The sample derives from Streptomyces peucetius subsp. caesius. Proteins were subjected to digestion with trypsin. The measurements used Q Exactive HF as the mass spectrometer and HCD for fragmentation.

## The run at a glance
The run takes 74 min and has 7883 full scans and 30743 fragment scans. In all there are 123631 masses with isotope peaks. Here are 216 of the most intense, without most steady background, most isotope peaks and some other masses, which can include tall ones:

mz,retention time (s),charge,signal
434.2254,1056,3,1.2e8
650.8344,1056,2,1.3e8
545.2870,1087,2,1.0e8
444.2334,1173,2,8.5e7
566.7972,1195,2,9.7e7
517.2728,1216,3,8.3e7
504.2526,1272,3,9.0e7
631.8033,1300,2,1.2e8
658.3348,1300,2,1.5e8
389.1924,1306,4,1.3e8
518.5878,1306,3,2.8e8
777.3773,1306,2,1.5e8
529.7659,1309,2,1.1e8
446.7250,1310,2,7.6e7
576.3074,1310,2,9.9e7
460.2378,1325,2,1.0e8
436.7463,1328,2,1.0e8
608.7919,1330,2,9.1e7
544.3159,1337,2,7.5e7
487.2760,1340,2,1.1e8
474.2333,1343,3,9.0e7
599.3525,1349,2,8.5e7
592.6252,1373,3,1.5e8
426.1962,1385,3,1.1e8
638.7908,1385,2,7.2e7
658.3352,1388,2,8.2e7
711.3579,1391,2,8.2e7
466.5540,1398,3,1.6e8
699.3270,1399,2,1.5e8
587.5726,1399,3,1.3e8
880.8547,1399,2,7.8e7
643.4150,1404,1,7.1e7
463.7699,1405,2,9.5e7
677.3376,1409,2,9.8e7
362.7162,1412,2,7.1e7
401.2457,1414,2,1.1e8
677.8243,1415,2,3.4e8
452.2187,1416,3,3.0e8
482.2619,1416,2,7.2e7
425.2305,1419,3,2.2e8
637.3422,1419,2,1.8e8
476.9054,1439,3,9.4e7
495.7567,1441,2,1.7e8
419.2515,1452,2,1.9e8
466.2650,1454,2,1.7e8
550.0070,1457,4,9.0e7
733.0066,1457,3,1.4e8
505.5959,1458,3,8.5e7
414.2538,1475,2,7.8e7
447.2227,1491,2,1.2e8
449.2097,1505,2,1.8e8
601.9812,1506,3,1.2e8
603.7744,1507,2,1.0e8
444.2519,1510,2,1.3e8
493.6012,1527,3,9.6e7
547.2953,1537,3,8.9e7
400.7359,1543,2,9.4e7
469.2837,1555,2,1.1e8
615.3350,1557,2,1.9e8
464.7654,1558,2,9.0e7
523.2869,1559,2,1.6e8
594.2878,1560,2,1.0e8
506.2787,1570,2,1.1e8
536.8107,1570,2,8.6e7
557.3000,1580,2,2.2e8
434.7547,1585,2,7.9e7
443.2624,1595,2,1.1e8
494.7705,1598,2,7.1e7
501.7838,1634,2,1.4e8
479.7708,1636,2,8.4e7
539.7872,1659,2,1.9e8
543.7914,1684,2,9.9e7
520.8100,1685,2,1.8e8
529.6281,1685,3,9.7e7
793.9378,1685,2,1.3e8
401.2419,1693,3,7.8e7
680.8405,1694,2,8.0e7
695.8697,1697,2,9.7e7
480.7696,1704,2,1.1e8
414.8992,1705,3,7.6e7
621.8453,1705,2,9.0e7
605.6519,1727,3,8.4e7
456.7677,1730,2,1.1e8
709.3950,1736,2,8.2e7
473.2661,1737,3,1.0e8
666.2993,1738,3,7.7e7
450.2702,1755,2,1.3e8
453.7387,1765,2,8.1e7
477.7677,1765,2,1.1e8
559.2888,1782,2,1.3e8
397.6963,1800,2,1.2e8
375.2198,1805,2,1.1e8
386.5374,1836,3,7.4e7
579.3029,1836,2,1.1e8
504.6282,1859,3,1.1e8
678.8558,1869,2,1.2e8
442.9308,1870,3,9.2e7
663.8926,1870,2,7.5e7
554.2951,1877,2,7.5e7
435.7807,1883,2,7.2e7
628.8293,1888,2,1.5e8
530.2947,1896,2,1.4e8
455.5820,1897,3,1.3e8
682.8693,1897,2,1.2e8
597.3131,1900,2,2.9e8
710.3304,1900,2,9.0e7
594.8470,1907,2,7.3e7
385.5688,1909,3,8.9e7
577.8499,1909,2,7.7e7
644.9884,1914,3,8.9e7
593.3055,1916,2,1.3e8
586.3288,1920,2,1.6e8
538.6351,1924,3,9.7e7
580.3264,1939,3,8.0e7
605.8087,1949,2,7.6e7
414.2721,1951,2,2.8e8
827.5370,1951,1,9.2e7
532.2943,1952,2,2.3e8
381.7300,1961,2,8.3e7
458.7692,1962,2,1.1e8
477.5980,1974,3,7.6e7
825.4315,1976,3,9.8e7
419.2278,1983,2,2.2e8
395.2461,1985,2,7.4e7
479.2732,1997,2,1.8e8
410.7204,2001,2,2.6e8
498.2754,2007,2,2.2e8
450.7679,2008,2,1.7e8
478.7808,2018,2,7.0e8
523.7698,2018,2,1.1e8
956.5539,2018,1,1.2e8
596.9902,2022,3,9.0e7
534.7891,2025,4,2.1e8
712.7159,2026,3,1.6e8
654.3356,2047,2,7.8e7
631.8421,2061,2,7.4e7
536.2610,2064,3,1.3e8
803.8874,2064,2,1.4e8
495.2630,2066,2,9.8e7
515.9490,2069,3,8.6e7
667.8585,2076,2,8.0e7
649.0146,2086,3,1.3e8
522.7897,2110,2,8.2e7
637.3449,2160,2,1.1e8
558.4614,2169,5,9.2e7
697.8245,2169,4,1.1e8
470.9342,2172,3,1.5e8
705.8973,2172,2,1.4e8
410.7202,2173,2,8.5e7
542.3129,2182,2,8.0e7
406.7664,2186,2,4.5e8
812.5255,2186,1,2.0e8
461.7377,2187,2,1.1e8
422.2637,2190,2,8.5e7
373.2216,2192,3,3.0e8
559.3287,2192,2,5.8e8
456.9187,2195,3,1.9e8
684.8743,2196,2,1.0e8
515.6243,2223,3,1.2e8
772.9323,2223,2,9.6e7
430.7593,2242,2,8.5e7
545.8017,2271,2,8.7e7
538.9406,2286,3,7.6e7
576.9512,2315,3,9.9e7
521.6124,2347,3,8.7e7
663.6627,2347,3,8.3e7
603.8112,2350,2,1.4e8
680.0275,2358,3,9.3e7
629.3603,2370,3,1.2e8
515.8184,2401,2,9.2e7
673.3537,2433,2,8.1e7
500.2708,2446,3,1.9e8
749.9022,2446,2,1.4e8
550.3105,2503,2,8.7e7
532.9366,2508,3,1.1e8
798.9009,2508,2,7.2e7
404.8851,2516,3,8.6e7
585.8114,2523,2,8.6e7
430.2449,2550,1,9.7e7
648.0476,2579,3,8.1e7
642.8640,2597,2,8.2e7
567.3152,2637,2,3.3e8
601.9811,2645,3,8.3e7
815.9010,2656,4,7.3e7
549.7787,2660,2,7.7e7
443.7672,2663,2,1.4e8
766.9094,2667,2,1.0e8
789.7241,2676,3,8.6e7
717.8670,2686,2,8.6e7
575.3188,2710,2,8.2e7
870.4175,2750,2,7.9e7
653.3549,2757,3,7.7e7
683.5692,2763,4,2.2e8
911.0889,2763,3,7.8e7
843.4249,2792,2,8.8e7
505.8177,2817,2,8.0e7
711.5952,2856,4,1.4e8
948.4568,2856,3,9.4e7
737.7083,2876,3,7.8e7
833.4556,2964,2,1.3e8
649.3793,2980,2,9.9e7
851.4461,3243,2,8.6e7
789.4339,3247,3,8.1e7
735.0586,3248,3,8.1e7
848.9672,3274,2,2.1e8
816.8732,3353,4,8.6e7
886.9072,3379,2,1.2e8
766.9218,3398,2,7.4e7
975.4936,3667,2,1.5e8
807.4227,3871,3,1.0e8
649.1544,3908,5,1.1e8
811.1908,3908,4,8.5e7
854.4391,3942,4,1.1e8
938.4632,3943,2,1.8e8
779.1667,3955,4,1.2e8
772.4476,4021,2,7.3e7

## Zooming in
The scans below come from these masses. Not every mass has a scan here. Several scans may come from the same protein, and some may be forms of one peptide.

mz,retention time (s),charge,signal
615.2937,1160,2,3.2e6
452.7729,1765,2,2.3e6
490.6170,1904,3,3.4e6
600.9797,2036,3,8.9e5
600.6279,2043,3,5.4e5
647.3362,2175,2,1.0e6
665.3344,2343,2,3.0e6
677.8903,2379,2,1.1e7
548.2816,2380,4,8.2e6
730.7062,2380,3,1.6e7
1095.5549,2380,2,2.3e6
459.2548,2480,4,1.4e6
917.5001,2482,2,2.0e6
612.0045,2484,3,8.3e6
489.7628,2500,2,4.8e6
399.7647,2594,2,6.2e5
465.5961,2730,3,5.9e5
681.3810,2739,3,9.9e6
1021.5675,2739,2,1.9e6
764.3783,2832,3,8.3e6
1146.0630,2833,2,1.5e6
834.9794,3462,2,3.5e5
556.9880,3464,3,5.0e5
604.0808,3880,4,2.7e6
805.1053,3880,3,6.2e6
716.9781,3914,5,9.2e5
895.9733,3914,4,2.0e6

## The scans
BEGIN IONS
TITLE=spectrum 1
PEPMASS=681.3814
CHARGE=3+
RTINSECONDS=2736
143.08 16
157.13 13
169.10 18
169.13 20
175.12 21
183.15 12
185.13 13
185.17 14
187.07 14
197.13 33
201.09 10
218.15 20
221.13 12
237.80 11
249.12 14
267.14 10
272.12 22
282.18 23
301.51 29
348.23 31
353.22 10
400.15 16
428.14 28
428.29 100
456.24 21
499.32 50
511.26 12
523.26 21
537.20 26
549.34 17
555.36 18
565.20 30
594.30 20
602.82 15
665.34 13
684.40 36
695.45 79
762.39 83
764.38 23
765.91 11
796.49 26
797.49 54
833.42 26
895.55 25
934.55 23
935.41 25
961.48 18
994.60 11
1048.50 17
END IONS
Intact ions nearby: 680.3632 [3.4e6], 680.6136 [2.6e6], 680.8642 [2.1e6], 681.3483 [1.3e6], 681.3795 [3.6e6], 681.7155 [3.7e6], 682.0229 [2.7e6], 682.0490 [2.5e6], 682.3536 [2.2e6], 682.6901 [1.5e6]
Candidate: FTKEGDQELVVTPVAPLAK
Chance of being right: 99%
Annotated peaks: 218.15 -> y2 | 221.13 -> a2 | 249.12 -> b2 | 282.18 -> int(APL) | 348.23 -> y7(2+) | 353.22 -> int(APLA) | 428.29 -> y4 | 499.32 -> y5 | 549.34 -> int(PVAPLA) | 665.34 -> b12-H2O(2+) | 695.45 -> y7 | 796.49 -> y8 | 895.55 -> y9 | 935.41 -> b8 | 1048.50 -> b9

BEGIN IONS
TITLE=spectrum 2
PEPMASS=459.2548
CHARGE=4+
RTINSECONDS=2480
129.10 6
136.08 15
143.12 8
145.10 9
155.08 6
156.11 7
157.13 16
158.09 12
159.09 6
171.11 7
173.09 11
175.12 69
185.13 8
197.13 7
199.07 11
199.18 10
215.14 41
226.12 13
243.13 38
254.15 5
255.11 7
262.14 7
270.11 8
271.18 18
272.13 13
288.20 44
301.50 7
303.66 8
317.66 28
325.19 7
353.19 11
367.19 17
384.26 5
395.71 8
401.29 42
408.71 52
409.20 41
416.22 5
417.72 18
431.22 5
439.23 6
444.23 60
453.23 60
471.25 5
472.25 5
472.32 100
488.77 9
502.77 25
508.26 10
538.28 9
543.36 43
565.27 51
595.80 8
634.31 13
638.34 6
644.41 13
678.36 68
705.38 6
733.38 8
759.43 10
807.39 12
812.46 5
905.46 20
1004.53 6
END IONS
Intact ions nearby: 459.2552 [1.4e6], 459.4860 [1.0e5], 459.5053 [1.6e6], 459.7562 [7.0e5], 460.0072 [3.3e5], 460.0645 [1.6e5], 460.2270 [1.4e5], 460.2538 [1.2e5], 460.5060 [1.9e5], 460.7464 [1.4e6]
Candidate: DRHPQVTAVADTAALIR
Chance of being right: 99%
Annotated peaks: 143.12 -> int(AV-CO) | 145.10 -> int(TA-CO) | 155.08 -> int(TA-H2O) | 157.13 -> int(AL-CO) | 158.09 -> y1-NH3 | 171.11 -> int(AV) | 173.09 -> int(TA) | 175.12 -> y1 | 185.13 -> int(AL) | 226.12 -> int(PQ) | 255.11 -> b2-NH3 | 271.18 -> y2-NH3 | 272.13 -> b2 | 288.20 -> y2 | 317.66 -> b5(2+) | 325.19 -> int(PQV) | 367.19 -> b6(2+) | 384.26 -> y3-NH3 | 401.29 -> y3 | 408.71 -> b7-H2O(2+) | 409.20 -> b3 | 417.72 -> b7(2+) | 431.22 -> b12(3+) | 444.23 -> b8-H2O(2+) | 453.23 -> b8(2+) | 472.32 -> y4 | 502.77 -> b9(2+) | 538.28 -> b10(2+) | 543.36 -> y5 | 595.80 -> b11(2+) | 634.31 -> b5 | 644.41 -> y6 | 705.38 -> a6 | 733.38 -> b6 | 759.43 -> y7 | 812.46 -> y8-H2O | 905.46 -> b8 | 1004.53 -> b9

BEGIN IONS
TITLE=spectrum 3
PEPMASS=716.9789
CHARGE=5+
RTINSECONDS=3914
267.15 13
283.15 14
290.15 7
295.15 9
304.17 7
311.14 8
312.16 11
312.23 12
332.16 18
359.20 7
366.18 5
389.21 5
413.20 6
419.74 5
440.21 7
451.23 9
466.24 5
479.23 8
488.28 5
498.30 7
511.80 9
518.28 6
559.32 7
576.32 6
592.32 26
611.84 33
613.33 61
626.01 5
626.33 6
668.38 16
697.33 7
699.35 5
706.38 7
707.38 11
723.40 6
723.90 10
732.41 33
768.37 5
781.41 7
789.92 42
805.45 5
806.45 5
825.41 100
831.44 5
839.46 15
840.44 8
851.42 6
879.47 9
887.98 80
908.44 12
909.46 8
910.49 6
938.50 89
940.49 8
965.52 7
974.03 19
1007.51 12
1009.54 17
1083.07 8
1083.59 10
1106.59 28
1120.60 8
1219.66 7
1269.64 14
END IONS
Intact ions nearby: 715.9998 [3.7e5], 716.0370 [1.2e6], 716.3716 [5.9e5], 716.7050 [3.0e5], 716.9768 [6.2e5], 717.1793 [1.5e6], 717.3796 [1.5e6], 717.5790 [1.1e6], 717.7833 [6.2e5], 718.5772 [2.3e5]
Candidate: RLVEDPDLPAYFFAATPVDQLAELHLGSRPSR
Chance of being right: 99%
Annotated peaks: 267.15 -> int(FF-CO) | 283.15 -> int(YF-CO) | 290.15 -> int(FAA) | 295.15 -> int(FF) | 311.14 -> int(YF) | 312.16 -> int(PVD) | 332.16 -> int(PAY) | 359.20 -> y3 | 366.18 -> int(FFA) | 413.20 -> int(TPVD) | 440.21 -> int(PVDQ) | 479.23 -> int(PAYF) | 498.30 -> b4 | 511.80 -> y9(2+) | 518.28 -> b9(2+) | 576.32 -> y10(2+) | 592.32 -> y16(3+) | 611.84 -> y11(2+) | 613.33 -> b5 | 626.01 -> y17(3+) | 668.38 -> y12(2+) | 697.33 -> int(PAYFFA) | 723.40 -> y13-H2O(2+) | 723.90 -> y13-NH3(2+) | 732.41 -> y13(2+) | 781.41 -> y14-NH3(2+) | 789.92 -> y14(2+) | 825.41 -> b7 | 839.46 -> y15(2+) | 879.47 -> y16-NH3(2+) | 887.98 -> y16(2+) | 938.50 -> b8 | 965.52 -> y18-NH3(2+) | 974.03 -> y18(2+) | 1009.54 -> y19(2+) | 1083.07 -> y20(2+) | 1106.59 -> b10 | 1269.64 -> b11

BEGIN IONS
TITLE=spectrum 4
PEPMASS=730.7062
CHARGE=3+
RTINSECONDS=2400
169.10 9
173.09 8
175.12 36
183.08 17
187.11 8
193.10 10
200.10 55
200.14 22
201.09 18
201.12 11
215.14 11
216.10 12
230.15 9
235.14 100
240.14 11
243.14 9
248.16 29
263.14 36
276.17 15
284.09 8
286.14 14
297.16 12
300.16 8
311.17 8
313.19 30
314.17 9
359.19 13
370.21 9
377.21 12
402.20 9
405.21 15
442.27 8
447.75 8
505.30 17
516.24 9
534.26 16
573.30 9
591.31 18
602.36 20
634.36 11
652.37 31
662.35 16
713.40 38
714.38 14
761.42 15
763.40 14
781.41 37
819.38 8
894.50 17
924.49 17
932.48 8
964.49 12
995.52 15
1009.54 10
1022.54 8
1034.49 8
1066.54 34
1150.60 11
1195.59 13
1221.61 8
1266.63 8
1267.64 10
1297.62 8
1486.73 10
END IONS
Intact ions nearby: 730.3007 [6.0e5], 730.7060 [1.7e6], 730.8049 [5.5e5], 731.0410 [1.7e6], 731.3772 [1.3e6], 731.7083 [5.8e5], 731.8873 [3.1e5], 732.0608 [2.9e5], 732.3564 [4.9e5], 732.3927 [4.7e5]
Candidate: YVAKELGYAEGDIEFKETK
Chance of being right: 99%
Annotated peaks: 173.09 -> int(AE-CO) | 183.08 -> int(AE-H2O) | 200.14 -> int(AK) | 201.09 -> int(AE) | 215.14 -> int(EL-CO) | 230.15 -> y2-H2O | 235.14 -> a2 | 243.14 -> int(EL) | 248.16 -> y2 | 263.14 -> b2 | 276.17 -> int(FK) | 286.14 -> int(GDI) | 300.16 -> int(ELG) | 359.19 -> y3-H2O | 377.21 -> y3 | 405.21 -> int(EFK) | 442.27 -> int(AKEL) | 447.75 -> y7(2+) | 505.30 -> y4 | 573.30 -> b5-H2O | 591.31 -> b5 | 634.36 -> y5-H2O | 652.37 -> y5 | 761.42 -> b7 | 763.40 -> y6-H2O | 781.41 -> y6 | 894.50 -> y7 | 924.49 -> b8 | 964.49 -> y17(2+) | 995.52 -> b9 | 1009.54 -> y8 | 1066.54 -> y9 | 1195.59 -> y10 | 1266.63 -> y11 | 1267.64 -> y11 isotope | 1486.73 -> y13

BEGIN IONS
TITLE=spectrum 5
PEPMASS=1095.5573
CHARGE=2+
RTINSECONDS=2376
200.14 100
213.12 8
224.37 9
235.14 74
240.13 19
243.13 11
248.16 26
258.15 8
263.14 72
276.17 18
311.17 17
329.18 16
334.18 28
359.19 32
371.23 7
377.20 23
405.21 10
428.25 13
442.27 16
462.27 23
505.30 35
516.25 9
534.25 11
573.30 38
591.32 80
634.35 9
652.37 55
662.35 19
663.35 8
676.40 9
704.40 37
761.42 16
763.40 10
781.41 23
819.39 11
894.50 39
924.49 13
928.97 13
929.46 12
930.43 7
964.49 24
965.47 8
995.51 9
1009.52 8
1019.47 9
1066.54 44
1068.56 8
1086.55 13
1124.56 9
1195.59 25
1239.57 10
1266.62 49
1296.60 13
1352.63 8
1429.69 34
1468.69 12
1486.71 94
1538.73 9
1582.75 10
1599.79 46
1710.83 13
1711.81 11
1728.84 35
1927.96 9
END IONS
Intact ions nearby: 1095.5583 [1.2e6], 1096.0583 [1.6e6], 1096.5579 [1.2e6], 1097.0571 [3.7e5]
The same neutral mass as scan 4, at another charge and at about the same time. Recurring here: scan 4's y6, y7, y8, y9, y10, y11, y13 and y17(2+).
Candidate: YVAKELGYAEGDIEFKETK
Chance of being right: 99%
Annotated peaks: 200.14 -> int(AK) | 235.14 -> a2 | 240.13 -> int(KE-H2O) | 243.13 -> int(EL) | 248.16 -> y2 | 258.15 -> int(KE) | 263.14 -> b2 | 276.17 -> int(FK) | 311.17 -> int(AKE-H2O) | 329.18 -> int(AKE) | 334.18 -> b3 | 359.19 -> y3-H2O | 371.23 -> int(KEL) | 377.20 -> y3 | 405.21 -> int(EFK) | 428.25 -> int(VAKE) | 442.27 -> int(AKEL) | 462.27 -> b4 | 505.30 -> y4 | 534.25 -> int(EFKE) | 573.30 -> b5-H2O | 591.32 -> b5 | 634.35 -> y5-H2O | 652.37 -> y5 | 676.40 -> a6 | 704.40 -> b6 | 761.42 -> b7 | 763.40 -> y6-H2O | 781.41 -> y6 | 894.50 -> y7 | 924.49 -> b8 | 928.97 -> y16(2+) | 964.49 -> y17(2+) | 995.51 -> b9 | 1009.52 -> y8 | 1066.54 -> y9 | 1086.55 -> p-H2O(2+) | 1124.56 -> b10 | 1195.59 -> y10 | 1266.62 -> y11 | 1296.60 -> b12 | 1429.69 -> y12 | 1468.69 -> y13-H2O | 1486.71 -> y13 | 1538.73 -> b14 | 1582.75 -> y14-NH3 | 1599.79 -> y14 | 1710.83 -> y15-H2O | 1711.81 -> y15-NH3 | 1728.84 -> y15 | 1927.96 -> y17

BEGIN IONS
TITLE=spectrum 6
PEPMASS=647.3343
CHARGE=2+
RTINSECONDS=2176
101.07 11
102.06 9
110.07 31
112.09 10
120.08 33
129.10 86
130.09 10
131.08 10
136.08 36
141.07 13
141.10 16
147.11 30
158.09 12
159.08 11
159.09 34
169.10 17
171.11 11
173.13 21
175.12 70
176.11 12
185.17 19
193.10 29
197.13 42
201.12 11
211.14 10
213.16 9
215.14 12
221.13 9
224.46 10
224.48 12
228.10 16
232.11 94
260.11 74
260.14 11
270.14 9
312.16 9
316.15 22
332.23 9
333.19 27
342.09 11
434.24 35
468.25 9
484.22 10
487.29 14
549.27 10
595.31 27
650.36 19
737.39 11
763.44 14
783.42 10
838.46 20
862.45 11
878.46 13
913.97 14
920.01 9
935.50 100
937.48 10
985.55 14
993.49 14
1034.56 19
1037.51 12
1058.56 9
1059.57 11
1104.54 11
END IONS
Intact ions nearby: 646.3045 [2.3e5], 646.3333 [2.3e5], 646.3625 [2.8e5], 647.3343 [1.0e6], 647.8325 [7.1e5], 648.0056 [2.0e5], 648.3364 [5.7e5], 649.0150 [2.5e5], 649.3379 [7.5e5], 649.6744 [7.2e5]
Candidate: C(cam)VVPTAGAYTVR
Chance of being right: 90%
Annotated peaks: 112.09 -> immonium R-NH3 | 136.08 -> immonium Y | 158.09 -> y1-NH3 | 175.12 -> y1 | 232.11 -> a2 | 260.11 -> b2 | 468.25 -> y9(2+) | 737.39 -> y7 | 935.50 -> y9 | 1034.56 -> y10

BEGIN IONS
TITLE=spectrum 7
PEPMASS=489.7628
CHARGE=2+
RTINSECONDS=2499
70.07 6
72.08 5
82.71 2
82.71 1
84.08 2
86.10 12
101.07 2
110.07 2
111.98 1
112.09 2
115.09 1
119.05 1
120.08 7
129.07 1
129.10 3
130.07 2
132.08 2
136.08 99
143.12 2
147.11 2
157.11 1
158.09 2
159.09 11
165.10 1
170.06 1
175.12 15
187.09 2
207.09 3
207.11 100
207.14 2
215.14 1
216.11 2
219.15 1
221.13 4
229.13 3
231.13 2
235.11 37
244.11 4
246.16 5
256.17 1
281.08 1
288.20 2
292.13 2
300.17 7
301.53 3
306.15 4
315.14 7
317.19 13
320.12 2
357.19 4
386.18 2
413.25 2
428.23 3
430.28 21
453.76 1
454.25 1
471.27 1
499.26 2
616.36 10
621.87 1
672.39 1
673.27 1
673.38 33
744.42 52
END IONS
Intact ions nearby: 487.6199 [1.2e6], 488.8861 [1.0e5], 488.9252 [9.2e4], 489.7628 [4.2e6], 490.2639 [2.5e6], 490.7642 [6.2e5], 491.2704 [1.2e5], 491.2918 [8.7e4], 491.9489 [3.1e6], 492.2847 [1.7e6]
Candidate: AYAGWLAAR
Chance of being right: 99%
Annotated peaks: 86.10 -> immonium L/I | 101.07 -> int(AG-CO) | 112.09 -> immonium R-NH3 | 129.07 -> int(AG) | 136.08 -> immonium Y | 157.11 -> y1-H2O | 158.09 -> y1-NH3 | 159.09 -> immonium W | 175.12 -> y1 | 207.11 -> a2 | 216.11 -> int(GW-CO) | 229.13 -> y2-NH3 | 235.11 -> b2 | 244.11 -> int(GW) | 246.16 -> y2 | 256.17 -> int(LAA) | 292.13 -> int(YAG) | 300.17 -> y3-NH3 | 306.15 -> b3 | 315.14 -> int(AGW) | 317.19 -> y3 | 357.19 -> int(GWL) | 413.25 -> y4-NH3 | 428.23 -> int(AGWL) | 430.28 -> y4 | 454.25 -> y8(2+) | 616.36 -> y5 | 673.38 -> y6 | 744.42 -> y7

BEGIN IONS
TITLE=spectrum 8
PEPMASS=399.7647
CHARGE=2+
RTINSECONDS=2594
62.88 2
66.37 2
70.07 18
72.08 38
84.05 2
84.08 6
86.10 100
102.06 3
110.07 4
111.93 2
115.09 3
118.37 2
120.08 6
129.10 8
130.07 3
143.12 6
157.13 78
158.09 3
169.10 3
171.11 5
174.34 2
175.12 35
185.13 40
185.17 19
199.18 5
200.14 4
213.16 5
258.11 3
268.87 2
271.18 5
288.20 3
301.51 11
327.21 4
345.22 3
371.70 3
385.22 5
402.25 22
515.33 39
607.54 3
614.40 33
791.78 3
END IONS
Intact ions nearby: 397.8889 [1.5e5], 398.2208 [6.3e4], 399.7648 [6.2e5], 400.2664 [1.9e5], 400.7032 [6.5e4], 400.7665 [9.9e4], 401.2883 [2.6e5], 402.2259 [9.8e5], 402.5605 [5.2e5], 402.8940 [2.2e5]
Candidate: ALVINLR
Chance of being right: 99%
Annotated peaks: 72.08 -> immonium V | 86.10 -> immonium L/I | 157.13 -> a2 | 158.09 -> y1-NH3 | 175.12 -> y1 | 185.13 -> b2 | 185.17 -> int(LV-CO) | 213.16 -> int(LV) | 271.18 -> y2-NH3 | 288.20 -> y2 | 385.22 -> y3-NH3 | 402.25 -> y3 | 515.33 -> y4 | 614.40 -> y5

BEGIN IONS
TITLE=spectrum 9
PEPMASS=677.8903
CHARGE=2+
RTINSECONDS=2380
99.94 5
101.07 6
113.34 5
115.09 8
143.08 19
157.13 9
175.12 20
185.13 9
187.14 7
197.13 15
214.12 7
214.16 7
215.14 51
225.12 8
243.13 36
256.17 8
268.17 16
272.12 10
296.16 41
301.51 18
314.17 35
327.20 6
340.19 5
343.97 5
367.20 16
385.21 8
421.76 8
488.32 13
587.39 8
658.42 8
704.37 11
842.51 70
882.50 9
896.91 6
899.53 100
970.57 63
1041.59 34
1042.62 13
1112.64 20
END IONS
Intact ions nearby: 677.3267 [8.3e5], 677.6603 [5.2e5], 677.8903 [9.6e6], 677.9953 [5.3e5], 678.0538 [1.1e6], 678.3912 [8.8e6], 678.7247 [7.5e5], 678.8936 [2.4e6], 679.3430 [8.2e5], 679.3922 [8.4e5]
Candidate: ELAAAGPSAVVITR
Chance of being right: 99%
Annotated peaks: 115.09 -> int(AA-CO) | 143.08 -> int(AA) | 157.13 -> int(LA-CO) | 175.12 -> y1 | 185.13 -> int(LA) | 214.12 -> int(AAA) | 215.14 -> a2 | 225.12 -> b2-H2O | 243.13 -> b2 | 256.17 -> int(LAA) | 296.16 -> b3-H2O | 314.17 -> b3 | 367.20 -> b4-H2O | 385.21 -> b4 | 421.76 -> y8(2+) | 488.32 -> y4 | 587.39 -> y5 | 658.42 -> y6 | 842.51 -> y8 | 882.50 -> y9-NH3 | 899.53 -> y9 | 970.57 -> y10 | 1041.59 -> y11 | 1112.64 -> y12

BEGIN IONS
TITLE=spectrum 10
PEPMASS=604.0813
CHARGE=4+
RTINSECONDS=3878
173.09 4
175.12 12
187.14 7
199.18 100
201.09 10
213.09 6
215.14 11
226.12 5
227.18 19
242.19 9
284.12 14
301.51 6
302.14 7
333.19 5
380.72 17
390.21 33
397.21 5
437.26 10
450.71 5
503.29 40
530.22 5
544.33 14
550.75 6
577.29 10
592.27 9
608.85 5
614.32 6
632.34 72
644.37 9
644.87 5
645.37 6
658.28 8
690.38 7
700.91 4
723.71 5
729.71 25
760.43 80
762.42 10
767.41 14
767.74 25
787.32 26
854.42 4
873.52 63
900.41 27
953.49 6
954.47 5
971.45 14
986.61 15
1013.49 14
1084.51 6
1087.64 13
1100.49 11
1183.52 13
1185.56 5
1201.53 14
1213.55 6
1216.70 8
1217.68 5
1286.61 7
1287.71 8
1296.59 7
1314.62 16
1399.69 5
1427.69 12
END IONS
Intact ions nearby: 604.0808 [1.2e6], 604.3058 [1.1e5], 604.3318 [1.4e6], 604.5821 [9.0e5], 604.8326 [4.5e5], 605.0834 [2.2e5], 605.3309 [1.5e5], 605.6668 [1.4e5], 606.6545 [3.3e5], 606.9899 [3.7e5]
Candidate: IIEDREQEIAETIIKELGGTR
Chance of being right: 99%
Annotated peaks: 173.09 -> int(AE-CO) | 175.12 -> y1 | 187.14 -> int(TI-CO) | 199.18 -> a2 | 201.09 -> int(AE) | 215.14 -> int(TI) | 227.18 -> b2 | 242.19 -> int(IK) | 284.12 -> int(AET-H2O) | 302.14 -> int(AET) | 333.19 -> y3 | 380.72 -> y7(2+) | 390.21 -> y4 | 437.26 -> y8(2+) | 503.29 -> y5 | 530.22 -> int(EDRE) | 544.33 -> y10(2+) | 608.85 -> y11(2+) | 614.32 -> y6-H2O | 632.34 -> y6 | 644.37 -> y12(2+) | 700.91 -> y13(2+) | 729.71 -> y19(3+) | 760.43 -> y7 | 767.41 -> y20(3+) | 767.74 -> y20(3+) isotope | 873.52 -> y8 | 986.61 -> y9 | 1013.49 -> b8 | 1087.64 -> y10 | 1216.70 -> y11 | 1427.69 -> b12

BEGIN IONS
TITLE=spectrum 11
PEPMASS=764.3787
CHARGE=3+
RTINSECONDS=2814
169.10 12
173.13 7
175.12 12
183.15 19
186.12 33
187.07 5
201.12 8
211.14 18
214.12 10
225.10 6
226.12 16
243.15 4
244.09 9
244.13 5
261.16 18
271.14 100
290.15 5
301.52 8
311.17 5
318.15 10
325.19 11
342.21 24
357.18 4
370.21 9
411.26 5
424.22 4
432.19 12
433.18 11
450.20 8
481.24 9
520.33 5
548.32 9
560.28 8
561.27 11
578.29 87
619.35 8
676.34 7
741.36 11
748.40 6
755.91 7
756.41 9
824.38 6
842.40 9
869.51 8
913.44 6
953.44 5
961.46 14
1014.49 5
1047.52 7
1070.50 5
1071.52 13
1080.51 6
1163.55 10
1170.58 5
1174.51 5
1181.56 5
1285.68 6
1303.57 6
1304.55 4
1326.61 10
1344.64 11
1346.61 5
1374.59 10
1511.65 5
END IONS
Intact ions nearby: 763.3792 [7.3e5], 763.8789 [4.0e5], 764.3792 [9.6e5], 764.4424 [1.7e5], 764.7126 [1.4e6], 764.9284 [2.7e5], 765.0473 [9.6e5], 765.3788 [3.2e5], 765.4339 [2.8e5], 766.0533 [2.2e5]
Candidate: GVNVPLLSHAEC(cam)TATYPGYNK
Chance of being right: 99%
Annotated peaks: 173.13 -> int(LS-CO) | 183.15 -> int(PL-CO) | 186.12 -> int(VN-CO) | 201.12 -> int(LS) | 211.14 -> int(PL) | 214.12 -> int(VN) | 225.10 -> int(SH) | 243.15 -> a3 | 244.13 -> y2-NH3 | 261.16 -> y2 | 271.14 -> b3 | 311.17 -> int(NVP) | 318.15 -> int(YPG) | 342.21 -> a4 | 370.21 -> b4 | 411.26 -> int(PLLS) | 424.22 -> y3 | 432.19 -> int(PGYN) | 481.24 -> y4 | 548.32 -> int(PLLSH) | 561.27 -> y5-NH3 | 578.29 -> y5 | 741.36 -> y6 | 842.40 -> y7 | 913.44 -> y8 | 961.46 -> y17(2+) | 1014.49 -> y9 | 1174.51 -> y10 | 1303.57 -> y11 | 1374.59 -> y12 | 1511.65 -> y13

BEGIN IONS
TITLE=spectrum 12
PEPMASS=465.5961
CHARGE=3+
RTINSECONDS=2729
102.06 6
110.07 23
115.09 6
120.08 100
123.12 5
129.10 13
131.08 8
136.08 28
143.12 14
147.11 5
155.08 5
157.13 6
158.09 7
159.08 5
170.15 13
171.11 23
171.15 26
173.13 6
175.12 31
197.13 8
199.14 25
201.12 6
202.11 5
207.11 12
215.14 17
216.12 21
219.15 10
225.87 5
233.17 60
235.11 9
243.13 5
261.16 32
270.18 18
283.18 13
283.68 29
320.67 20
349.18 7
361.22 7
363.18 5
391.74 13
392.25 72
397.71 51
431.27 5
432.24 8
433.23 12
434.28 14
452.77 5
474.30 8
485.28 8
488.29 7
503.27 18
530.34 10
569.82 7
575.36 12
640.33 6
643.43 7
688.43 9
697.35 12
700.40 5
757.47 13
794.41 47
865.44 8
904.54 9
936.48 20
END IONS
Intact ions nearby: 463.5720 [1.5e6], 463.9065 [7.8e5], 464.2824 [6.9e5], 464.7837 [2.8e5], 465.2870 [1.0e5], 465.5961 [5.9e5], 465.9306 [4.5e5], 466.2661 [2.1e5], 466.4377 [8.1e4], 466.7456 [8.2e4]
Candidate: LFVVAAPGHAWAR
Chance of being right: 99%
Annotated peaks: 110.07 -> immonium H | 120.08 -> immonium F | 143.12 -> int(VA-CO) | 155.08 -> int(PG) | 158.09 -> y1-NH3 | 171.11 -> int(VA) | 171.15 -> int(VV-CO) | 175.12 -> y1 | 199.14 -> int(VV) | 233.17 -> a2 | 261.16 -> b2 | 270.18 -> int(VVA) | 320.67 -> y5(2+) | 349.18 -> y6(2+) | 363.18 -> int(APGH) | 397.71 -> y7(2+) | 432.24 -> y3 | 433.23 -> y8(2+) | 503.27 -> y4 | 640.33 -> y5 | 697.35 -> y6 | 794.41 -> y7 | 865.44 -> y8 | 936.48 -> y9
Likely also present: SGIYAFNLVQKR (3+), giving 431.27 -> y3 | 530.34 -> y4 | 643.43 -> y5 | 757.47 -> y6 | 904.54 -> y7

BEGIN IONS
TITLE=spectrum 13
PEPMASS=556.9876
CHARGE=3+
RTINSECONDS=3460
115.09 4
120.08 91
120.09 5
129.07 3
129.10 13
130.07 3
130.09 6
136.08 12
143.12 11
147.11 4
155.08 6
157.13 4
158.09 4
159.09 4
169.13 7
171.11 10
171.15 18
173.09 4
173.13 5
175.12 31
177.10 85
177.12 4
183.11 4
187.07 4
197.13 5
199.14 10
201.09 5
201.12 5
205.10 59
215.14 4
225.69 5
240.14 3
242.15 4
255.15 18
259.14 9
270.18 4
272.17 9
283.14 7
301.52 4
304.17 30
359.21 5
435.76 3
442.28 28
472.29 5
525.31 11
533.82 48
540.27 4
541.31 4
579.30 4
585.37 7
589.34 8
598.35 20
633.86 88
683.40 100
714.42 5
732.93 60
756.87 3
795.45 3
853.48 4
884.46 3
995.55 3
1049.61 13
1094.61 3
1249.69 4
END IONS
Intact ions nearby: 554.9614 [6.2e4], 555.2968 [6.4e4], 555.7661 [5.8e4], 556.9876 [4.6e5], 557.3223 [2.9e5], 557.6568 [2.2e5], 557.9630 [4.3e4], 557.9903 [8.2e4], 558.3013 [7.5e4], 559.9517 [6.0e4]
Candidate: GFVVAEPVRELLSPR
Chance of being right: 99%
Annotated peaks: 120.08 -> immonium F | 143.12 -> int(VA-CO) | 158.09 -> y1-NH3 | 169.13 -> int(PV-CO) | 171.11 -> int(VA) | 171.15 -> int(VV-CO) | 173.09 -> int(AE-CO) | 173.13 -> int(LS-CO) | 175.12 -> y1 | 177.10 -> a2 | 183.11 -> int(LS-H2O) | 197.13 -> int(PV) | 199.14 -> int(VV) | 201.09 -> int(AE) | 201.12 -> int(LS) | 205.10 -> b2 | 255.15 -> y2-NH3 | 270.18 -> int(VVA) | 272.17 -> y2 | 304.17 -> b3 | 359.21 -> y3 | 435.76 -> y7(2+) | 472.29 -> y4 | 525.31 -> y9-NH3(2+) | 533.82 -> y9(2+) | 585.37 -> y5 | 589.34 -> y10-H2O(2+) | 598.35 -> y10(2+) | 633.86 -> y11(2+) | 683.40 -> y12(2+) | 714.42 -> y6 | 732.93 -> y13(2+) | 853.48 -> y7-NH3 | 1049.61 -> y9-NH3 | 1249.69 -> y11-NH3

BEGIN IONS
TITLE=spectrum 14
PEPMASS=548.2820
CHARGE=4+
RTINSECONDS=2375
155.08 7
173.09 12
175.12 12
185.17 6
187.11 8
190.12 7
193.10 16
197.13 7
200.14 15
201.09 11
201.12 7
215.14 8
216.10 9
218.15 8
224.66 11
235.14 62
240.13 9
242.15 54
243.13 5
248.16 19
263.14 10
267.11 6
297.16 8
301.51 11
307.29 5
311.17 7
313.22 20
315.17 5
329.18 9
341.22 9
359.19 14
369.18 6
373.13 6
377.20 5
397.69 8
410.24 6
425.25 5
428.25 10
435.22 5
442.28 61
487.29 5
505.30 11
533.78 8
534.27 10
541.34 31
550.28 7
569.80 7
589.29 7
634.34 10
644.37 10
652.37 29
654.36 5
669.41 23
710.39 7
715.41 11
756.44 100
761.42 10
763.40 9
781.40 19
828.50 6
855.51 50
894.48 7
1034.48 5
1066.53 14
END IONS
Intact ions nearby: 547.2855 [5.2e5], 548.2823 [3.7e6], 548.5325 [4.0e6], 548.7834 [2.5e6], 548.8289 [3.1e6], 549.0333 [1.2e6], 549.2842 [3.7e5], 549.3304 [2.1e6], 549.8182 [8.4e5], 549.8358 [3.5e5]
Same neutral mass as scan 5, in a different charge state and at about the same time. The peaks in common include that scan's b7, y2, y3, y4, y5, y6, y7 and y9.
Candidate: YVAKELGYAEGDIEFKETK
Chance of being right: 99%
Annotated peaks: 235.14 -> a2 | 248.16 -> y2 | 263.14 -> b2 | 311.17 -> int(AKE-H2O) | 329.18 -> int(AKE) | 359.19 -> y3-H2O | 373.13 -> int(AEGD) | 377.20 -> y3 | 487.29 -> y4-H2O | 505.30 -> y4 | 533.78 -> y9(2+) | 589.29 -> y10-H2O(2+) | 652.37 -> y5 | 761.42 -> b7 | 763.40 -> y6-H2O | 781.40 -> y6 | 894.48 -> y7 | 1066.53 -> y9
Likely also present: AGIVSQVPLGR (2+), giving 175.12 -> y1 | 242.15 -> b3 | 341.22 -> b4 | 428.25 -> b5 | 442.28 -> y4 | 541.34 -> y5 | 669.41 -> y6 | 756.44 -> y7 | 855.51 -> y8

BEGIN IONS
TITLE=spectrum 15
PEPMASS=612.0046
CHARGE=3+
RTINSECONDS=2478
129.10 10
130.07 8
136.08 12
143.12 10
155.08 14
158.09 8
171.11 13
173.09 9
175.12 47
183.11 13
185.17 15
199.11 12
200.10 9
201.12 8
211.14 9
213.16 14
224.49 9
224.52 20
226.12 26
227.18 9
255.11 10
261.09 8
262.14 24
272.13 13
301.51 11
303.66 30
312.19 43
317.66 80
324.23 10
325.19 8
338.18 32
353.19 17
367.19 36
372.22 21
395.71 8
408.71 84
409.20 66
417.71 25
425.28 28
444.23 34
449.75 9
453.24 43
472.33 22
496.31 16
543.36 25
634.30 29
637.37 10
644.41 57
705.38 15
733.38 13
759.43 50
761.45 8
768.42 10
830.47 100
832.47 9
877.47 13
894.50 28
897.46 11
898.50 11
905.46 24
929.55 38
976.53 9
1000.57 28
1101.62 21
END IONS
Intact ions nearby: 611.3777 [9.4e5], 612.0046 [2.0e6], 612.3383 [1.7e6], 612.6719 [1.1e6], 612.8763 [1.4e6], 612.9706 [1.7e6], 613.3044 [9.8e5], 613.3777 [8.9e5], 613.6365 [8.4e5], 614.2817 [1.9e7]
The same neutral mass as scan 2, at another charge and at about the same time. Shared peaks include that scan's b7(2+), b8, b8(2+), y1, y4, y5, y6 and y7.
Candidate: DRHPQVTAVADTAALIR
Chance of being right: 99%
Annotated peaks: 143.12 -> int(AV-CO) | 155.08 -> int(TA-H2O) | 158.09 -> y1-NH3 | 171.11 -> int(AV) | 173.09 -> int(TA) | 175.12 -> y1 | 183.11 -> int(VT-H2O) | 201.12 -> int(VT) | 226.12 -> int(PQ) | 227.18 -> int(LI) | 255.11 -> b2-NH3 | 272.13 -> b2 | 317.66 -> b5(2+) | 325.19 -> int(PQV) | 367.19 -> b6(2+) | 408.71 -> b7-H2O(2+) | 409.20 -> b3 | 417.71 -> b7(2+) | 444.23 -> b8-H2O(2+) | 453.24 -> b8(2+) | 472.33 -> y4 | 543.36 -> y5 | 634.30 -> b5 | 644.41 -> y6 | 705.38 -> a6 | 733.38 -> b6 | 759.43 -> y7 | 830.47 -> y8 | 877.47 -> a8 | 905.46 -> b8 | 929.55 -> y9 | 1000.57 -> y10 | 1101.62 -> y11

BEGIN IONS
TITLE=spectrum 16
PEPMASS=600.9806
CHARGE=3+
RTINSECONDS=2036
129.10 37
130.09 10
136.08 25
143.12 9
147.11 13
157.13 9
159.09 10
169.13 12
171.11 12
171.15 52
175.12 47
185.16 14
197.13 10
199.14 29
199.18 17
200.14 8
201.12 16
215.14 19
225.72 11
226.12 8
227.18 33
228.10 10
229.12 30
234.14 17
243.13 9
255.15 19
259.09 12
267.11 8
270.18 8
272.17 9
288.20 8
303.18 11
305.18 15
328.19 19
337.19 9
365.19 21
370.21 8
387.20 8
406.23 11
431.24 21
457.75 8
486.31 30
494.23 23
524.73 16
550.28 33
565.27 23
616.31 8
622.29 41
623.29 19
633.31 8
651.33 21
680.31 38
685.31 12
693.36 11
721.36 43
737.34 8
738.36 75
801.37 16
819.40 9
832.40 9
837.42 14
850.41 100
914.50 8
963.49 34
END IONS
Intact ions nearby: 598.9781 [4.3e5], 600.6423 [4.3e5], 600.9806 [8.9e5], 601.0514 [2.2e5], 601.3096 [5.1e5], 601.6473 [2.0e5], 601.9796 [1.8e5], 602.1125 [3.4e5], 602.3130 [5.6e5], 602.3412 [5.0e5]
Candidate: not identified

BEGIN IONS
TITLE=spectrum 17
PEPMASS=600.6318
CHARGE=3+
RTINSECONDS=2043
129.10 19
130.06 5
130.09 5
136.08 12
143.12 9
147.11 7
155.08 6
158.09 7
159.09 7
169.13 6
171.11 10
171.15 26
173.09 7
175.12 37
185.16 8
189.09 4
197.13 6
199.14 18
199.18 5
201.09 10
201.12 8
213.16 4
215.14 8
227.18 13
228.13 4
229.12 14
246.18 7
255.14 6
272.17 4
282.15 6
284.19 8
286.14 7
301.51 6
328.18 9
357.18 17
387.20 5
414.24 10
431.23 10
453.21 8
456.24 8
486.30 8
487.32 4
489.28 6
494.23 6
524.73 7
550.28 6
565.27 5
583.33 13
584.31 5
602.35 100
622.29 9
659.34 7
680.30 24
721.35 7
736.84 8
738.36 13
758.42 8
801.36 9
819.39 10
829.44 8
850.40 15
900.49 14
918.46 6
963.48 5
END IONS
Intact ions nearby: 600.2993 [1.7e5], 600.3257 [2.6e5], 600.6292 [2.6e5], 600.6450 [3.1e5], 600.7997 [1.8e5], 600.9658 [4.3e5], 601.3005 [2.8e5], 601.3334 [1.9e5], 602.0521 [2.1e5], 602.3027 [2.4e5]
Candidate: VVELPVDC(cam)DRADAANR
Chance of being right: 90%
Annotated peaks: 158.09 -> y1-NH3 | 171.15 -> a2 | 175.12 -> y1 | 199.14 -> b2 | 328.18 -> b3 | 387.20 -> y7(2+) | 431.23 -> y4 | 524.73 -> y9(2+) | 680.30 -> y12(2+) | 736.84 -> y13(2+) | 801.36 -> y14(2+)

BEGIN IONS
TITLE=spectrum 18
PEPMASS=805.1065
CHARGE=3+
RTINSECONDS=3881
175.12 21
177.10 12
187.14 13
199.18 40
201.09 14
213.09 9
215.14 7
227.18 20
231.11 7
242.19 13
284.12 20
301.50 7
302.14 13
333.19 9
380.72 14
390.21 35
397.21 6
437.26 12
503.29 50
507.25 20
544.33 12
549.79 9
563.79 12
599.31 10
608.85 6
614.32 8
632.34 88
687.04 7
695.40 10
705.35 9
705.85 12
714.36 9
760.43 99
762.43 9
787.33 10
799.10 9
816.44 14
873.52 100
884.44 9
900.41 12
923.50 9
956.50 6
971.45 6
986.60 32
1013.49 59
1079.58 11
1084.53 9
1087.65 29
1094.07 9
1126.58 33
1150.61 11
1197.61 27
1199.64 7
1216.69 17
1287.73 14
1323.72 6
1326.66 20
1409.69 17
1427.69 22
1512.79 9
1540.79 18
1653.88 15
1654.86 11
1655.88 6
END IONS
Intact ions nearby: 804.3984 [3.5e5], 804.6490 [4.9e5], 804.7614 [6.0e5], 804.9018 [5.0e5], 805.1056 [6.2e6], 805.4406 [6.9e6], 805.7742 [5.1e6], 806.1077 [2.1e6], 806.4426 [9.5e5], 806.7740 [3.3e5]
The same neutral mass as scan 10, at another charge and at about the same time. The peaks in common include that scan's y7, y7(2+), y8, y8(2+), y9, y10, y11 and y11(2+).
Candidate: IIEDREQEIAETIIKELGGTR
Chance of being right: 99%
Annotated peaks: 175.12 -> y1 | 187.14 -> int(TI-CO) | 199.18 -> a2 | 201.09 -> int(AE) | 215.14 -> int(TI) | 227.18 -> b2 | 242.19 -> int(IK) | 284.12 -> int(AET-H2O) | 302.14 -> int(AET) | 333.19 -> y3 | 380.72 -> y7(2+) | 390.21 -> y4 | 437.26 -> y8(2+) | 503.29 -> y5 | 507.25 -> b8(2+) | 563.79 -> b9(2+) | 599.31 -> b10(2+) | 608.85 -> y11(2+) | 614.32 -> y6-H2O | 632.34 -> y6 | 705.35 -> b12-H2O(2+) | 705.85 -> b12-H2O(2+) isotope | 714.36 -> b12(2+) | 760.43 -> y7 | 799.10 -> p-H2O(3+) | 873.52 -> y8 | 884.44 -> b7 | 986.60 -> y9 | 1013.49 -> b8 | 1087.65 -> y10 | 1094.07 -> y19(2+) | 1126.58 -> b9 | 1150.61 -> y20(2+) | 1197.61 -> b10 | 1216.69 -> y11 | 1287.73 -> y12 | 1326.66 -> b11 | 1409.69 -> b12-H2O | 1427.69 -> b12 | 1512.79 -> a13 | 1540.79 -> b13 | 1653.88 -> b14

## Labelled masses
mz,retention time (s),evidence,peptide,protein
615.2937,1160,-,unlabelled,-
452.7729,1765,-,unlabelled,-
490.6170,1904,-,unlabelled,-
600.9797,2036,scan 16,unlabelled,-
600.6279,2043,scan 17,VVELPVDC(cam)DRADAANR,-
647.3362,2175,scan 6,C(cam)VVPTAGAYTVR,-
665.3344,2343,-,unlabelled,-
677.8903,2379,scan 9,ELAAAGPSAVVITR,-
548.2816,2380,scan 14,YVAKELGYAEGDIEFKETK,-
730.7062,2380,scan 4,YVAKELGYAEGDIEFKETK,-
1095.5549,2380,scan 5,YVAKELGYAEGDIEFKETK,-
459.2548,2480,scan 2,DRHPQVTAVADTAALIR,-
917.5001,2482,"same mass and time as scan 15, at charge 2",DRHPQVTAVADTAALIR,-
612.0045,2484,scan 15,DRHPQVTAVADTAALIR,-
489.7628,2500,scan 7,AYAGWLAAR,-
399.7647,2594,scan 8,ALVINLR,-
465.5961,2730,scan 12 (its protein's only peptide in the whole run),LFVVAAPGHAWAR,LysR family transcriptional regulator (A0ABY6I2J0) (rests on one peptide)
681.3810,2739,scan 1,FTKEGDQELVVTPVAPLAK,-
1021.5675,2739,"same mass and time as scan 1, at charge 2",FTKEGDQELVVTPVAPLAK,-
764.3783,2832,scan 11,GVNVPLLSHAEC(cam)TATYPGYNK,-
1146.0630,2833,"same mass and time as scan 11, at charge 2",GVNVPLLSHAEC(cam)TATYPGYNK,-
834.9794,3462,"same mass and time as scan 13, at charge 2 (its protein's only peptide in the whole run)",GFVVAEPVRELLSPR,Pirin family protein (A0ABY6IG33) (rests on one peptide)
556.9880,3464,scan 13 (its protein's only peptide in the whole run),GFVVAEPVRELLSPR,Pirin family protein (A0ABY6IG33) (rests on one peptide)
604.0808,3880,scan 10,IIEDREQEIAETIIKELGGTR,-
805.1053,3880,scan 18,IIEDREQEIAETIIKELGGTR,-
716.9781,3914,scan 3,RLVEDPDLPAYFFAATPVDQLAELHLGSRPSR,-
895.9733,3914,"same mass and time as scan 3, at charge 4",RLVEDPDLPAYFFAATPVDQLAELHLGSRPSR,-